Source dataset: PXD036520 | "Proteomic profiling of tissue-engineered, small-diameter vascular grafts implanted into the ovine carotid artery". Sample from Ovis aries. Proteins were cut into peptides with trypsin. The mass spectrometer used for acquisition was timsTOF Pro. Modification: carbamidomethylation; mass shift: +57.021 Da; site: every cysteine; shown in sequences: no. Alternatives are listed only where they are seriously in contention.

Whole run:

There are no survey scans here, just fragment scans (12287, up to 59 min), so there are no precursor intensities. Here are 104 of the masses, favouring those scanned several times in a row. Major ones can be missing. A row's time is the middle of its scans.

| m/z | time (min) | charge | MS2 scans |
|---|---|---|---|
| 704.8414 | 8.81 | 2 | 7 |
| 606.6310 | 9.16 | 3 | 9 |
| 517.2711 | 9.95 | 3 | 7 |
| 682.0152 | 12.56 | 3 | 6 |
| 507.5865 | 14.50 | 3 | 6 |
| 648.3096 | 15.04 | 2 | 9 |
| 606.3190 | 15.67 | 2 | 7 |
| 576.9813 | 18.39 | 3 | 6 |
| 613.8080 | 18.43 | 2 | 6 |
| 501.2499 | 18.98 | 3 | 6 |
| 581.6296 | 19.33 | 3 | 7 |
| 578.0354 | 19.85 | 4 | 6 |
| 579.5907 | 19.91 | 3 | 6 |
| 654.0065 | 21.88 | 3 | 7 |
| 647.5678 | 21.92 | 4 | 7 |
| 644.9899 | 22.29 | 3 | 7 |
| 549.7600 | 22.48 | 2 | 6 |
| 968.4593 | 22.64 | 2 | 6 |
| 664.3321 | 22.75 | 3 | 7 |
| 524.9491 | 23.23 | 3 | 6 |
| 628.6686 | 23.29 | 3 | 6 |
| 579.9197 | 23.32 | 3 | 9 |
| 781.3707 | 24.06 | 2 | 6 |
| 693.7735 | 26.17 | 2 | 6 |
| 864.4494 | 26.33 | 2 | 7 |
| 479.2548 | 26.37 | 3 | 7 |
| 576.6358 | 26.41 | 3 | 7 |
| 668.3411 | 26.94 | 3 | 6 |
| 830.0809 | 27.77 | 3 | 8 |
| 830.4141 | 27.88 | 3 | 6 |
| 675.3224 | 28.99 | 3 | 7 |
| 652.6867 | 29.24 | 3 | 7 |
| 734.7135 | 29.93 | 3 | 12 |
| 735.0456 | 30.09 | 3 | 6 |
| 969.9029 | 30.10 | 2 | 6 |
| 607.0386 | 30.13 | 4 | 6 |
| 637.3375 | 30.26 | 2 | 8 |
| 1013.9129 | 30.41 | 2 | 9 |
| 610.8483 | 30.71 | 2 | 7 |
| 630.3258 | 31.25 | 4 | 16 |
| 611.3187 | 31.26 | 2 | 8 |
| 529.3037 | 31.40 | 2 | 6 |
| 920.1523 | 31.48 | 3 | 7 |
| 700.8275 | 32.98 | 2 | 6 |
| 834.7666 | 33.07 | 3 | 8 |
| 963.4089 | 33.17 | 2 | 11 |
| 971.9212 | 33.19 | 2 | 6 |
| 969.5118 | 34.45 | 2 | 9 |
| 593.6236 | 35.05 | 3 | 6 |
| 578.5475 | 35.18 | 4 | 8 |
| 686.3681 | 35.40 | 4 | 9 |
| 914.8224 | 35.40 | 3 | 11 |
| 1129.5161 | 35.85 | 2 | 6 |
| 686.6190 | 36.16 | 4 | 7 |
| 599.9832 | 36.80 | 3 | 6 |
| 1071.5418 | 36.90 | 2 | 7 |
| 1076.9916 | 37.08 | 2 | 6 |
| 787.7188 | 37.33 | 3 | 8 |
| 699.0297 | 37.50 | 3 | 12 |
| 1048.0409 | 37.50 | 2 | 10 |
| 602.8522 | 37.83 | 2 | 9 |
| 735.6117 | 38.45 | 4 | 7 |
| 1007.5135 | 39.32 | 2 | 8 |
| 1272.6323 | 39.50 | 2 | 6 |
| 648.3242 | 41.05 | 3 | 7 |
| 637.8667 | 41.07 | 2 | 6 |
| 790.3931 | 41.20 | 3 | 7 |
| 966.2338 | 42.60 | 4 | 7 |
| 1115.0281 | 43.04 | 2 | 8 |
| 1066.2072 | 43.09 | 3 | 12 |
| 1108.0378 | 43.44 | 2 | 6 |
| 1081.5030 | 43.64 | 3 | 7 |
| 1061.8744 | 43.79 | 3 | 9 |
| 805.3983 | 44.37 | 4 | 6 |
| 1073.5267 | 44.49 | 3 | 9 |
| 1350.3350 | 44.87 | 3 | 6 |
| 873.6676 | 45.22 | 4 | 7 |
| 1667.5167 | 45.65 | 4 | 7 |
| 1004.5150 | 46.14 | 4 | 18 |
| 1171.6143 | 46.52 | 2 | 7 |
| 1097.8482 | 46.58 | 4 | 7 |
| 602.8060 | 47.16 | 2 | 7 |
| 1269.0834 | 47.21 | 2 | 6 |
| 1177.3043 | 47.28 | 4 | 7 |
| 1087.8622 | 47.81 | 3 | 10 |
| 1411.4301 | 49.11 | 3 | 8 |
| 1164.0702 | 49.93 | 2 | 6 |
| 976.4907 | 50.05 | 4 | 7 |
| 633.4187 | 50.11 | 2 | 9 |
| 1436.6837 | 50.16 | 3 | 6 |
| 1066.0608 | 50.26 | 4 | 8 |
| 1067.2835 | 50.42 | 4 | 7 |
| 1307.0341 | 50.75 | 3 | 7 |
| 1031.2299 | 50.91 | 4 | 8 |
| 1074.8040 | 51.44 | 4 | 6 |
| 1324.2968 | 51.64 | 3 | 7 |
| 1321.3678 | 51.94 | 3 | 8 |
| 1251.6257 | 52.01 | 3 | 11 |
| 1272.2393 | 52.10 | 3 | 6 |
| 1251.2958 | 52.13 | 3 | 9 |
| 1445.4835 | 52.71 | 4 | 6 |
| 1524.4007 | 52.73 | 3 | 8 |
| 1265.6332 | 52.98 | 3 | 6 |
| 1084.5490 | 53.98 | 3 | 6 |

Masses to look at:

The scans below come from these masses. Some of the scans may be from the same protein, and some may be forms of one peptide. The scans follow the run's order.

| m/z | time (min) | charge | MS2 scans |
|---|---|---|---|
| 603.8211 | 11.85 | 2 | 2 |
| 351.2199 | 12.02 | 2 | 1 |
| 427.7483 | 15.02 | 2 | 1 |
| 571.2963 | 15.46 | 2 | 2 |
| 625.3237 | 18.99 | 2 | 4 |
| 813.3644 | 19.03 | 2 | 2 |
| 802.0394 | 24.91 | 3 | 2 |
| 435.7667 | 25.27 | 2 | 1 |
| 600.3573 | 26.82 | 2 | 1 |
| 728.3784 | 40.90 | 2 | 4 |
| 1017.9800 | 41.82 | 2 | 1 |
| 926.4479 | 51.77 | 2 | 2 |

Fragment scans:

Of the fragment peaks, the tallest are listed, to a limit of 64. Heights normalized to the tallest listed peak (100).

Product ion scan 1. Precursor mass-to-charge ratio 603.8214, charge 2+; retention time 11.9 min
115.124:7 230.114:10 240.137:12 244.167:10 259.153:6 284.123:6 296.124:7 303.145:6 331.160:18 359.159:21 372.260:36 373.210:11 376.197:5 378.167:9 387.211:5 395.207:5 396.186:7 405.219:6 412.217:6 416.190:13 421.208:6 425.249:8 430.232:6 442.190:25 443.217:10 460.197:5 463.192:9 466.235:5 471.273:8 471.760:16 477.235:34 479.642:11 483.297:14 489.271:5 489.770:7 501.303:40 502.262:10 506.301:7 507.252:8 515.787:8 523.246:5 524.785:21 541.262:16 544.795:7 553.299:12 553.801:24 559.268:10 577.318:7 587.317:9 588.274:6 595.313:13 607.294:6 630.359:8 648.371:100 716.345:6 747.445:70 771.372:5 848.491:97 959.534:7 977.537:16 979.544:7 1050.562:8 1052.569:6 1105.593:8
Likeliest peptide: TGAETVFEKPK
Chance of being right: 99%
Assignments:
115.124:7(?) 230.114:10(b3) 240.137:12(?) 244.167:10(y2) 259.153:6(?) 284.123:6(?) 296.124:7(?) 303.145:6(?) 331.160:18(a4) 359.159:21(b4) 372.260:36(y3) 373.210:11(?) 376.197:5(?) 378.167:9(?) 387.211:5(?) 395.207:5(?) 396.186:7(?) 405.219:6(?) 412.217:6(?) 416.190:13(?) 421.208:6(?) 425.249:8(?) 430.232:6(?) 442.190:25(b5-H2O) 443.217:10(?) 460.197:5(b5) 463.192:9(?) 466.235:5(?) 471.273:8(?) 471.760:16(?) 477.235:34(internal-ETVF) 479.642:11(?) 483.297:14(y4-H2O) 489.271:5(y8^2) 489.770:7(?) 501.303:40(y4) 502.262:10(?) 506.301:7(?) 507.252:8(?) 515.787:8(y9-H2O^2) 523.246:5(?) 524.785:21(y9^2) 541.262:16(b6-H2O) 544.795:7(y10-NH3^2) 553.299:12(y10^2) 553.801:24(?) 559.268:10(b6) 577.318:7(?) 587.317:9(?) 588.274:6(?) 595.313:13(p-NH3^2) 607.294:6(?) 630.359:8(y5-H2O) 648.371:100(y5) 716.345:6(?) 747.445:70(y6) 771.372:5(?) 848.491:97(y7) 959.534:7(y8-H2O) 977.537:16(y8) 979.544:7(?) 1050.562:8(?) 1052.569:6(?) 1105.593:8(y10)

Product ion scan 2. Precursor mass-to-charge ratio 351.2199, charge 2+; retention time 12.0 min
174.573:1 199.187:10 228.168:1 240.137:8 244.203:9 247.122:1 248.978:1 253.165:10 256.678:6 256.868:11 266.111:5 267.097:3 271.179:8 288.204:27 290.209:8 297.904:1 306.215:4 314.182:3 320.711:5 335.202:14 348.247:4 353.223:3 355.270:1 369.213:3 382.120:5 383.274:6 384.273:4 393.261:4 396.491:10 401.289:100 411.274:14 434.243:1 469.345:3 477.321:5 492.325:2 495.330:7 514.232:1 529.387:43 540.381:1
Likeliest peptide: not identified

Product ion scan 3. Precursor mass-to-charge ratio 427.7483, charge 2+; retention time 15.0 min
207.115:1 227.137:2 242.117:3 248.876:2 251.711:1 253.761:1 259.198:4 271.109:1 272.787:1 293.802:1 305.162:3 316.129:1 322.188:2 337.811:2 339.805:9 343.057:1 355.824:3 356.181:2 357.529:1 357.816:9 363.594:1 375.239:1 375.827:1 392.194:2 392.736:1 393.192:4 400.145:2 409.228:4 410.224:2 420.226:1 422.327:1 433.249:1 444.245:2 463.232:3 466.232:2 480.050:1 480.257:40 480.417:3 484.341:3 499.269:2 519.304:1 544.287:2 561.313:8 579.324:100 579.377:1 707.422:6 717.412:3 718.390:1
Likeliest peptide: FKVASFR
Chance of being right: 98%
Assignments:
207.115:1(?) 227.137:2(?) 242.117:3(?) 248.876:2(?) 251.711:1(?) 253.761:1(?) 259.198:4(?) 271.109:1(?) 272.787:1(?) 293.802:1(?) 305.162:3(y2-NH3) 316.129:1(?) 322.188:2(y2) 337.811:2(?) 339.805:9(?) 343.057:1(?) 355.824:3(?) 356.181:2(?) 357.529:1(?) 357.816:9(?) 363.594:1(?) 375.239:1(b3) 375.827:1(?) 392.194:2(y3-NH3) 392.736:1(?) 393.192:4(?) 400.145:2(?) 409.228:4(?) 410.224:2(?) 420.226:1(?) 422.327:1(?) 433.249:1(?) 444.245:2(?) 463.232:3(y4-NH3) 466.232:2(?) 480.050:1(?) 480.257:40(y4) 480.417:3(?) 484.341:3(?) 499.269:2(?) 519.304:1(?) 544.287:2(?) 561.313:8(y5-H2O) 579.324:100(y5) 579.377:1(?) 707.422:6(y6) 717.412:3(?) 718.390:1(?)

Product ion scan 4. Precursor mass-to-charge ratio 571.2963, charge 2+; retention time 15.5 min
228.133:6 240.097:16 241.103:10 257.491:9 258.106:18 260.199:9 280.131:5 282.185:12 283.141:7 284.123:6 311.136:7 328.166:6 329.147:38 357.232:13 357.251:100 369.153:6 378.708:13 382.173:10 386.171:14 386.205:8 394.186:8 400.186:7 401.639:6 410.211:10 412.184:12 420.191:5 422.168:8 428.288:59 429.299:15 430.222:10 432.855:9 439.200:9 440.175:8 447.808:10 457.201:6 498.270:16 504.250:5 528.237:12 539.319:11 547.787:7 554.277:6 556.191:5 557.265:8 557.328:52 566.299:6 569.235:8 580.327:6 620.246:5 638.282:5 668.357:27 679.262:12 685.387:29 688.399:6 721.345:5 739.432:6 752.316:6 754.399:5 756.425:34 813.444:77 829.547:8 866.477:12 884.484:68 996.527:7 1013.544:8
Likeliest peptide: [Acetyl]-SQAGAQEAPIK
Chance of being right: 99%
Assignments:
228.133:6(?) 240.097:16(b2-H2O) 241.103:10(?) 257.491:9(?) 258.106:18(b2) 260.199:9(y2) 280.131:5(?) 282.185:12(?) 283.141:7(?) 284.123:6(?) 311.136:7(b3-H2O) 328.166:6(?) 329.147:38(b3) 357.232:13(?) 357.251:100(y3) 369.153:6(?) 378.708:13(?) 382.173:10(?) 386.171:14(b4) 386.205:8(?) 394.186:8(?) 400.186:7(internal-AQEA) 401.639:6(?) 410.211:10(?) 412.184:12(?) 420.191:5(?) 422.168:8(?) 428.288:59(y4) 429.299:15(?) 430.222:10(?) 432.855:9(?) 439.200:9(b5-H2O) 440.175:8(b5-NH3) 447.808:10(?) 457.201:6(b5) 498.270:16(y10-NH3^2) 504.250:5(?) 528.237:12(?) 539.319:11(y5-H2O) 547.787:7(?) 554.277:6(?) 556.191:5(?) 557.265:8(?) 557.328:52(y5) 566.299:6(?) 569.235:8(?) 580.327:6(?) 620.246:5(?) 638.282:5(?) 668.357:27(y6-NH3) 679.262:12(?) 685.387:29(y6) 688.399:6(?) 721.345:5(?) 739.432:6(?) 752.316:6(?) 754.399:5(?) 756.425:34(y7) 813.444:77(y8) 829.547:8(?) 866.477:12(y9-H2O) 884.484:68(y9) 996.527:7(?) 1013.544:8(?)

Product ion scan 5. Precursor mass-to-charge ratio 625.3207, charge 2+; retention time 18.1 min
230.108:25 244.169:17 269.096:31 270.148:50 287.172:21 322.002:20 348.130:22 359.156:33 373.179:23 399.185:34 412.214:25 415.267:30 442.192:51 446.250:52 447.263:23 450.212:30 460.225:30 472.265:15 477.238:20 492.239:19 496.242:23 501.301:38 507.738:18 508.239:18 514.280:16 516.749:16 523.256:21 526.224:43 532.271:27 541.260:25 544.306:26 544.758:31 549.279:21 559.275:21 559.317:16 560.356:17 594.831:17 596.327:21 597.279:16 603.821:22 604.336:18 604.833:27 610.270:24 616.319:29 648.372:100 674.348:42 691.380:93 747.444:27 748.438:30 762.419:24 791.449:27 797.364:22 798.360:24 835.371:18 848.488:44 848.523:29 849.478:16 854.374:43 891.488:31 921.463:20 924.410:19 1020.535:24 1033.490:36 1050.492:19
Relative to scan 1, this peptide measures about 43.00 Da heavier. Shared peaks include scan 1's b4, b6 and y2. Shifted by that mass: scan 1's y3 to 415.267, y4 to 544.306, y5 to 691.380, y7 to 891.488, y8 to 1020.535.
Likeliest peptide: TGAETVFEK[Carbamyl]PK
Chance of being right: 50%
Lower-ranked matches: TGAETVFEKPK[Carbamyl] (confidence 35%)
These differ only in where the modification sits.
Assignments, taking the likeliest candidate:
230.108:25(?) 244.169:17(y2) 269.096:31(?) 270.148:50(?) 287.172:21(?) 322.002:20(?) 348.130:22(?) 359.156:33(b4) 373.179:23(?) 399.185:34(?) 412.214:25(?) 415.267:30(y3) 442.192:51(b5-H2O) 446.250:52(y7^2) 447.263:23(?) 450.212:30(?) 460.225:30(?) 472.265:15(?) 477.238:20(?) 492.239:19(?) 496.242:23(?) 501.301:38(?) 507.738:18(?) 508.239:18(?) 514.280:16(?) 516.749:16(?) 523.256:21(?) 526.224:43(?) 532.271:27(?) 541.260:25(b6-H2O) 544.306:26(y4) 544.758:31(?) 549.279:21(?) 559.275:21(b6) 559.317:16(?) 560.356:17(?) 594.831:17(?) 596.327:21(?) 597.279:16(?) 603.821:22(?) 604.336:18(?) 604.833:27(?) 610.270:24(?) 616.319:29(p-H2O^2) 648.372:100(?) 674.348:42(y5-NH3) 691.380:93(y5) 747.444:27(?) 748.438:30(?) 762.419:24(?) 791.449:27(?) 797.364:22(?) 798.360:24(?) 835.371:18(b8) 848.488:44(?) 848.523:29(?) 849.478:16(?) 854.374:43(?) 891.488:31(y7) 921.463:20(?) 924.410:19(?) 1020.535:24(y8) 1033.490:36(?) 1050.492:19(?)

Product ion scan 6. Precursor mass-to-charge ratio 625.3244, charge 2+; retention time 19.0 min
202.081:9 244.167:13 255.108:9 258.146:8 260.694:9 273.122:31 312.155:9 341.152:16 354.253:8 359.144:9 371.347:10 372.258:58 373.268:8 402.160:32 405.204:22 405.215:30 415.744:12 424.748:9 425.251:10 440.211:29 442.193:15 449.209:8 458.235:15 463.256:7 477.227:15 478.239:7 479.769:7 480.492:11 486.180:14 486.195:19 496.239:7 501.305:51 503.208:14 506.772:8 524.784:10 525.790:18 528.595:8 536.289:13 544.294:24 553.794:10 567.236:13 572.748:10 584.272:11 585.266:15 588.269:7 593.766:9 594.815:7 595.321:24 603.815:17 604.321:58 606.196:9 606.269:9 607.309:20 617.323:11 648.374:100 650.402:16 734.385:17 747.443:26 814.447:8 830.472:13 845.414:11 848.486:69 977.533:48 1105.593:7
Compared with scan 1, this peptide measures about 43.01 Da heavier. Recurring here: that scan's y3, y4, y5, y6, y7, y8, y9^2 and y10. Shifted by that mass: scan 1's b3 to 273.122, b4 to 402.160, b5 to 503.208.
Likeliest peptide: [Carbamyl]-TGAETVFEKPK
Chance of being right: 85%
Lower-ranked matches: another sequence or form (confidence 15%)
Assignments:
202.081:9(b2) 244.167:13(y2) 255.108:9(b3-H2O) 258.146:8(internal-EK) 260.694:9(?) 273.122:31(b3) 312.155:9(?) 341.152:16(?) 354.253:8(y3-H2O) 359.144:9(?) 371.347:10(?) 372.258:58(y3) 373.268:8(?) 402.160:32(b4) 405.204:22(?) 405.215:30(internal-FEK) 415.744:12(y7-H2O^2) 424.748:9(y7^2) 425.251:10(?) 440.211:29(?) 442.193:15(?) 449.209:8(?) 458.235:15(?) 463.256:7(?) 477.227:15(?) 478.239:7(?) 479.769:7(?) 480.492:11(?) 486.180:14(?) 486.195:19(?) 496.239:7(?) 501.305:51(y4) 503.208:14(b5) 506.772:8(?) 524.784:10(y9^2) 525.790:18(?) 528.595:8(?) 536.289:13(?) 544.294:24(y10-H2O^2) 553.794:10(?) 567.236:13(?) 572.748:10(?) 584.272:11(b6-H2O) 585.266:15(?) 588.269:7(?) 593.766:9(?) 594.815:7(?) 595.321:24(?) 603.815:17(?) 604.321:58(?) 606.196:9(?) 606.269:9(?) 607.309:20(?) 617.323:11(?) 648.374:100(y5) 650.402:16(?) 734.385:17(?) 747.443:26(y6) 814.447:8(?) 830.472:13(y7-H2O) 845.414:11(?) 848.486:69(y7) 977.533:48(y8) 1105.593:7(y10)

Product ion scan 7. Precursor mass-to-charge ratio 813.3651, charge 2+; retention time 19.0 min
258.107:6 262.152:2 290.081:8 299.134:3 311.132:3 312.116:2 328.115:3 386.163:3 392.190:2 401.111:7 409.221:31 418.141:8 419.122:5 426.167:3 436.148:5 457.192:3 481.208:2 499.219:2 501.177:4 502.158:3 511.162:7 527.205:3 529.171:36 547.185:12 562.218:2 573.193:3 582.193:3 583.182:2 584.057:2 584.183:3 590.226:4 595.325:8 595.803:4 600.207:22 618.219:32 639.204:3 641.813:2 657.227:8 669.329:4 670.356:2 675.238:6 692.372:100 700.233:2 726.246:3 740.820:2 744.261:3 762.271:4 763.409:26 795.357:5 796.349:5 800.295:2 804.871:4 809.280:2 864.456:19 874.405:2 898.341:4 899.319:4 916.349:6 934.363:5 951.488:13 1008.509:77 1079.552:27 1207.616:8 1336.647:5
Likeliest peptide: ECEQAGSTAPSVFSR
Chance of being right: 99%
Assignments:
258.107:6(internal-EQ) 262.152:2(y2) 290.081:8(b2) 299.134:3(?) 311.132:3(?) 312.116:2(?) 328.115:3(?) 386.163:3(?) 392.190:2(y3-NH3) 401.111:7(b3-H2O) 409.221:31(y3) 418.141:8(internal-CEQ) 419.122:5(b3) 426.167:3(?) 436.148:5(?) 457.192:3(?) 481.208:2(?) 499.219:2(?) 501.177:4(?) 502.158:3(?) 511.162:7(?) 527.205:3(?) 529.171:36(b4-H2O) 547.185:12(b4) 562.218:2(?) 573.193:3(?) 582.193:3(?) 583.182:2(?) 584.057:2(?) 584.183:3(?) 590.226:4(a5) 595.325:8(y5) 595.803:4(?) 600.207:22(b5-H2O) 618.219:32(b5) 639.204:3(?) 641.813:2(?) 657.227:8(b6-H2O) 669.329:4(?) 670.356:2(?) 675.238:6(b6) 692.372:100(y6) 700.233:2(?) 726.246:3(?) 740.820:2(?) 744.261:3(b7-H2O) 762.271:4(b7) 763.409:26(y7) 795.357:5(?) 796.349:5(?) 800.295:2(?) 804.871:4(?) 809.280:2(?) 864.456:19(y8) 874.405:2(?) 898.341:4(?) 899.319:4(?) 916.349:6(b9-H2O) 934.363:5(b9) 951.488:13(y9) 1008.509:77(y10) 1079.552:27(y11) 1207.616:8(y12) 1336.647:5(y13)

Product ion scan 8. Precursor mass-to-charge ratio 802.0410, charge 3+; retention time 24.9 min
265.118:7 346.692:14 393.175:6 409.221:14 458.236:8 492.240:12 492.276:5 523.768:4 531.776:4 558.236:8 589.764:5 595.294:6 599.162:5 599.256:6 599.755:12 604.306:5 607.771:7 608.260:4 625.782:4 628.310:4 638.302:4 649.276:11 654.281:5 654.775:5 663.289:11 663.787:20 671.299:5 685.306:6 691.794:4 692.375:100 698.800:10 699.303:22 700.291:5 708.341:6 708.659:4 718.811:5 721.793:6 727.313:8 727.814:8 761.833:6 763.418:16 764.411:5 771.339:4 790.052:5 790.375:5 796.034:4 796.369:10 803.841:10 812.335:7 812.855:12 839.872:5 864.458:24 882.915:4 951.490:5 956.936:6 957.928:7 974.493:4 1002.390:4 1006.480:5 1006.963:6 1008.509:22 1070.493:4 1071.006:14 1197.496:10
Relative to scan 7, this peptide measures about 778.39 Da heavier. The peaks in common include that scan's y3, y6, y7, y8, y9 and y10. Shifted by that mass: scan 7's b3 to 1197.496 (b9 here).
Likeliest peptide: TYQVMRECEQAGSTAPSVFSR
Chance of being right: 99%
Assignments:
265.118:7(b2) 346.692:14(y6^2) 393.175:6(b3) 409.221:14(y3) 458.236:8(?) 492.240:12(b4) 492.276:5(?) 523.768:4(?) 531.776:4(?) 558.236:8(?) 589.764:5(?) 595.294:6(y12-H2O^2) 599.162:5(?) 599.256:6(b9^2) 599.755:12(?) 604.306:5(y12^2) 607.771:7(?) 608.260:4(?) 625.782:4(?) 628.310:4(?) 638.302:4(?) 649.276:11(?) 654.281:5(b10-H2O^2) 654.775:5(b10-NH3^2) 663.289:11(b10^2) 663.787:20(?) 671.299:5(?) 685.306:6(?) 691.794:4(?) 692.375:100(y6) 698.800:10(b11^2) 699.303:22(?) 700.291:5(?) 708.341:6(?) 708.659:4(?) 718.811:5(b12-NH3^2) 721.793:6(?) 727.313:8(b12^2) 727.814:8(b12^2 M+1) 761.833:6(b13-H2O^2) 763.418:16(y7) 764.411:5(?) 771.339:4(?) 790.052:5(?) 790.375:5(?) 796.034:4(p-H2O^3) 796.369:10(p-NH3^3) 803.841:10(?) 812.335:7(b14-H2O^2) 812.855:12(b14-NH3^2) 839.872:5(?) 864.458:24(y8) 882.915:4(y16-NH3^2) 951.490:5(y9) 956.936:6(y17^2) 957.928:7(?) 974.493:4(?) 1002.390:4(?) 1006.480:5(y18^2) 1006.963:6(?) 1008.509:22(y10) 1070.493:4(y19^2) 1071.006:14(?) 1197.496:10(b9)

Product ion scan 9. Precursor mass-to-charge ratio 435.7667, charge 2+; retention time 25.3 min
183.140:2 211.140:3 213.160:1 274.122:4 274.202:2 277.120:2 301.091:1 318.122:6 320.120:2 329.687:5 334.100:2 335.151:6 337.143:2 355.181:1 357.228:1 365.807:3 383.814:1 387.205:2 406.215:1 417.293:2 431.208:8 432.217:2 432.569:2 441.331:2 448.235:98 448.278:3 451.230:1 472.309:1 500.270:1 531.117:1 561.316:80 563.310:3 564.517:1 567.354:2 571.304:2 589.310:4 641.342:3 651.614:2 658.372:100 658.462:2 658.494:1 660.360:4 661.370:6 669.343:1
Likeliest peptide: LVPIICR
Chance of being right: 98%
Assignments:
183.140:2(?) 211.140:3(?) 213.160:1(b2) 274.122:4(internal-IC) 274.202:2(?) 277.120:2(?) 301.091:1(?) 318.122:6(y2-NH3) 320.120:2(?) 329.687:5(y5^2) 334.100:2(?) 335.151:6(y2) 337.143:2(?) 355.181:1(?) 357.228:1(?) 365.807:3(?) 383.814:1(?) 387.205:2(internal-IIC) 406.215:1(?) 417.293:2(?) 431.208:8(y3-NH3) 432.217:2(?) 432.569:2(?) 441.331:2(?) 448.235:98(y3) 448.278:3(?) 451.230:1(?) 472.309:1(?) 500.270:1(?) 531.117:1(?) 561.316:80(y4) 563.310:3(?) 564.517:1(?) 567.354:2(?) 571.304:2(?) 589.310:4(?) 641.342:3(y5-NH3) 651.614:2(?) 658.372:100(y5) 658.462:2(?) 658.494:1(?) 660.360:4(?) 661.370:6(?) 669.343:1(?)

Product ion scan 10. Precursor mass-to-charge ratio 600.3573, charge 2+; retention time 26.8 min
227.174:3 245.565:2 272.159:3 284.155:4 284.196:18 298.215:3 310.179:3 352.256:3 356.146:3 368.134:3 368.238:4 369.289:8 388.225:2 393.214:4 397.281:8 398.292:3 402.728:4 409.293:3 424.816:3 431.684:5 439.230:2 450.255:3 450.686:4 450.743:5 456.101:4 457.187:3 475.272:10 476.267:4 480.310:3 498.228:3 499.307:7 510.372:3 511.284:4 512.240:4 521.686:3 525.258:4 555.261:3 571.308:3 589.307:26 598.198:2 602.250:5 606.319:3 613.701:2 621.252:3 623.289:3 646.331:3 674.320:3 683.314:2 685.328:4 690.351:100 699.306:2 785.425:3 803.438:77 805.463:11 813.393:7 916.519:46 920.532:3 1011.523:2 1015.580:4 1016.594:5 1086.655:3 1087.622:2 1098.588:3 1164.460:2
Likeliest peptide: LAVLITNSNVR
Chance of being right: 99%
Assignments:
227.174:3(internal-LI) 245.565:2(?) 272.159:3(?) 284.155:4(?) 284.196:18(b3) 298.215:3(?) 310.179:3(?) 352.256:3(?) 356.146:3(?) 368.134:3(?) 368.238:4(?) 369.289:8(?) 388.225:2(y3) 393.214:4(y7-H2O^2) 397.281:8(b4) 398.292:3(?) 402.728:4(?) 409.293:3(?) 424.816:3(?) 431.684:5(?) 439.230:2(?) 450.255:3(y8-NH3^2) 450.686:4(?) 450.743:5(?) 456.101:4(?) 457.187:3(?) 475.272:10(?) 476.267:4(?) 480.310:3(?) 498.228:3(?) 499.307:7(?) 510.372:3(b5) 511.284:4(?) 512.240:4(?) 521.686:3(?) 525.258:4(?) 555.261:3(?) 571.308:3(?) 589.307:26(y5) 598.198:2(?) 602.250:5(?) 606.319:3(?) 613.701:2(?) 621.252:3(?) 623.289:3(?) 646.331:3(?) 674.320:3(?) 683.314:2(?) 685.328:4(?) 690.351:100(y6) 699.306:2(?) 785.425:3(y7-H2O) 803.438:77(y7) 805.463:11(?) 813.393:7(?) 916.519:46(y8) 920.532:3(?) 1011.523:2(?) 1015.580:4(y9) 1016.594:5(?) 1086.655:3(?) 1087.622:2(?) 1098.588:3(?) 1164.460:2(?)

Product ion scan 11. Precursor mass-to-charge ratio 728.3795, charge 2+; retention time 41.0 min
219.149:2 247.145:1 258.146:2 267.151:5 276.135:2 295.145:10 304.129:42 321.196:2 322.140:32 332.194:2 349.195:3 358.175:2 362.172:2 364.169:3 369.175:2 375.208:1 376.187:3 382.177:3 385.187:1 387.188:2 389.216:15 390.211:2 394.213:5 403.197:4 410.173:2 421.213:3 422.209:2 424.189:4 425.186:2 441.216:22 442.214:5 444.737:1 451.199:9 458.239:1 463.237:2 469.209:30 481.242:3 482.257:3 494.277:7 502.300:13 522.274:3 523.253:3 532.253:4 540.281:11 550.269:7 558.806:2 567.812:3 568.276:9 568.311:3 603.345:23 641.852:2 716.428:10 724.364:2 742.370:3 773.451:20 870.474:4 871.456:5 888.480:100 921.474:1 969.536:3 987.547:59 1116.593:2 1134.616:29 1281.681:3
Likeliest peptide: no confident match

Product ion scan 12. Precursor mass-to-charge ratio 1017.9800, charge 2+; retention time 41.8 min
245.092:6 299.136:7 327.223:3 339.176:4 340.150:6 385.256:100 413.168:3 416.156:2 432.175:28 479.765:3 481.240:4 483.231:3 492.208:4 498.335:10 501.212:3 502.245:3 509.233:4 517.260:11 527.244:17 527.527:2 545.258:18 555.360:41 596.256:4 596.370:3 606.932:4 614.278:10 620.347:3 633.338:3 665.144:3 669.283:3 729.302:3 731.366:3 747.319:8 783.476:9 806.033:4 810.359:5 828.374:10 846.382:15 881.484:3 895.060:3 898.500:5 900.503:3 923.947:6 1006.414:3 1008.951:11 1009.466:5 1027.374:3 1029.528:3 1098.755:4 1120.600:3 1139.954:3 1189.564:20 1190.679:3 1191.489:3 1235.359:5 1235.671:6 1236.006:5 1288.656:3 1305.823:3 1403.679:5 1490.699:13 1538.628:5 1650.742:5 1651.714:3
Likeliest peptide: STQDLSDVCMDEVGIPLR
Chance of being right: 99%
Assignments:
245.092:6(?) 299.136:7(b3-H2O) 327.223:3(?) 339.176:4(?) 340.150:6(?) 385.256:100(y3) 413.168:3(?) 416.156:2(?) 432.175:28(b4) 479.765:3(?) 481.240:4(?) 483.231:3(?) 492.208:4(?) 498.335:10(y4) 501.212:3(?) 502.245:3(?) 509.233:4(?) 517.260:11(a5) 527.244:17(b5-H2O) 527.527:2(?) 545.258:18(b5) 555.360:41(y5) 596.256:4(?) 596.370:3(?) 606.932:4(?) 614.278:10(b6-H2O) 620.347:3(?) 633.338:3(?) 665.144:3(?) 669.283:3(?) 729.302:3(b7-H2O) 731.366:3(?) 747.319:8(b7) 783.476:9(y7) 806.033:4(?) 810.359:5(?) 828.374:10(b8-H2O) 846.382:15(b8) 881.484:3(y8-NH3) 895.060:3(?) 898.500:5(y8) 900.503:3(?) 923.947:6(y16^2) 1006.414:3(b9) 1008.951:11(?) 1009.466:5(p-NH3^2) 1027.374:3(?) 1029.528:3(y9) 1098.755:4(?) 1120.600:3(?) 1139.954:3(?) 1189.564:20(y10) 1190.679:3(?) 1191.489:3(?) 1235.359:5(?) 1235.671:6(?) 1236.006:5(?) 1288.656:3(y11) 1305.823:3(?) 1403.679:5(y12) 1490.699:13(y13) 1538.628:5(?) 1650.742:5(?) 1651.714:3(?)

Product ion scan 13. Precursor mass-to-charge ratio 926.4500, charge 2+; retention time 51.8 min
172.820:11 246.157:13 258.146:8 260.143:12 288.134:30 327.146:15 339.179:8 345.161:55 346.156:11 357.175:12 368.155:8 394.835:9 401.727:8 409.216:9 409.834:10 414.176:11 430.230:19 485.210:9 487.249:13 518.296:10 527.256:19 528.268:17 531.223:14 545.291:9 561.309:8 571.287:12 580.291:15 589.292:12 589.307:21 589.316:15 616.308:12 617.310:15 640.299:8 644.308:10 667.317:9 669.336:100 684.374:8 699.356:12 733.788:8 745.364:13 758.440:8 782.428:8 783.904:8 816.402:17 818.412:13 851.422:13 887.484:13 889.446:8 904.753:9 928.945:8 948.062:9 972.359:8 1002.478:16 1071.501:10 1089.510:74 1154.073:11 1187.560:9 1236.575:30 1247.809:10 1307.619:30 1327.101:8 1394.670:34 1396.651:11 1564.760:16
Likeliest peptide: TWGLSAFSWFPYYAR
Chance of being right: 99%
Assignments:
172.820:11(?) 246.157:13(y2) 258.146:8(internal-GLS) 260.143:12(a2) 288.134:30(b2) 327.146:15(b3-H2O) 339.179:8(?) 345.161:55(b3) 346.156:11(?) 357.175:12(?) 368.155:8(?) 394.835:9(?) 401.727:8(?) 409.216:9(y3) 409.834:10(?) 414.176:11(?) 430.230:19(?) 485.210:9(?) 487.249:13(?) 518.296:10(?) 527.256:19(b5-H2O) 528.268:17(?) 531.223:14(?) 545.291:9(?) 561.309:8(?) 571.287:12(?) 580.291:15(?) 589.292:12(?) 589.307:21(?) 589.316:15(?) 616.308:12(b6) 617.310:15(?) 640.299:8(?) 644.308:10(?) 667.317:9(?) 669.336:100(y5) 684.374:8(?) 699.356:12(?) 733.788:8(?) 745.364:13(b7-H2O) 758.440:8(?) 782.428:8(?) 783.904:8(?) 816.402:17(y6) 818.412:13(?) 851.422:13(?) 887.484:13(?) 889.446:8(?) 904.753:9(?) 928.945:8(?) 948.062:9(?) 972.359:8(?) 1002.478:16(y7) 1071.501:10(y8-H2O) 1089.510:74(y8) 1154.073:11(?) 1187.560:9(?) 1236.575:30(y9) 1247.809:10(?) 1307.619:30(y10) 1327.101:8(?) 1394.670:34(y11) 1396.651:11(?) 1564.760:16(y13)

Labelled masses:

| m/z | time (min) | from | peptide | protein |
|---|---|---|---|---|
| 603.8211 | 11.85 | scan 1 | TGAETVFEKPK | MUSTN1 |
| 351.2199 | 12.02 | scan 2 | unknown | - |
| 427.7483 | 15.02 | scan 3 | FKVASFR | Phosphatidylethanolamine-binding protein 1 (A0A6P7D8S1) |
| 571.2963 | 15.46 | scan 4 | [Acetyl]-SQAGAQEAPIK | MUSTN1 |
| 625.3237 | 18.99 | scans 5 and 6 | [Carbamyl]-TGAETVFEKPK | MUSTN1 |
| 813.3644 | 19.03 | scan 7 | ECEQAGSTAPSVFSR | MUSTN1 |
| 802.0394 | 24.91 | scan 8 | TYQVMRECEQAGSTAPSVFSR | MUSTN1 |
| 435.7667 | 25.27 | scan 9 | LVPIICR | Hyaluronan and proteoglycan link protein 3 (A0A835ZXX5) |
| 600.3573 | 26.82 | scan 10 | LAVLITNSNVR | Galactokinase (A0A6P3YP77) |
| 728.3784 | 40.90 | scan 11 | unknown | - |
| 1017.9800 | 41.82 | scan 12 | STQDLSDVCMDEVGIPLR | Sorbin and SH3 domain-containing protein 1 (A0A836CSE3) |
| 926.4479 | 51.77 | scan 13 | TWGLSAFSWFPYYAR | Hyaluronan and proteoglycan link protein 3 (A0A835ZXX5) |

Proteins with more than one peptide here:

- Scans 1, 4, 5, 6, 7 and 8: 4 peptides of Musculoskeletal, embryonic nuclear protein 1 (MUSTN1, A0AC11CIZ8). These scans cover residues 2-12, 40-60 and 63-73 of its 82 residues.
- Scans 9 and 13: 2 peptides of Hyaluronan and proteoglycan link protein 3 (JEQ12_007709, A0A835ZXX5). These scans cover residues 250-256 and 297-311 of its 805 residues.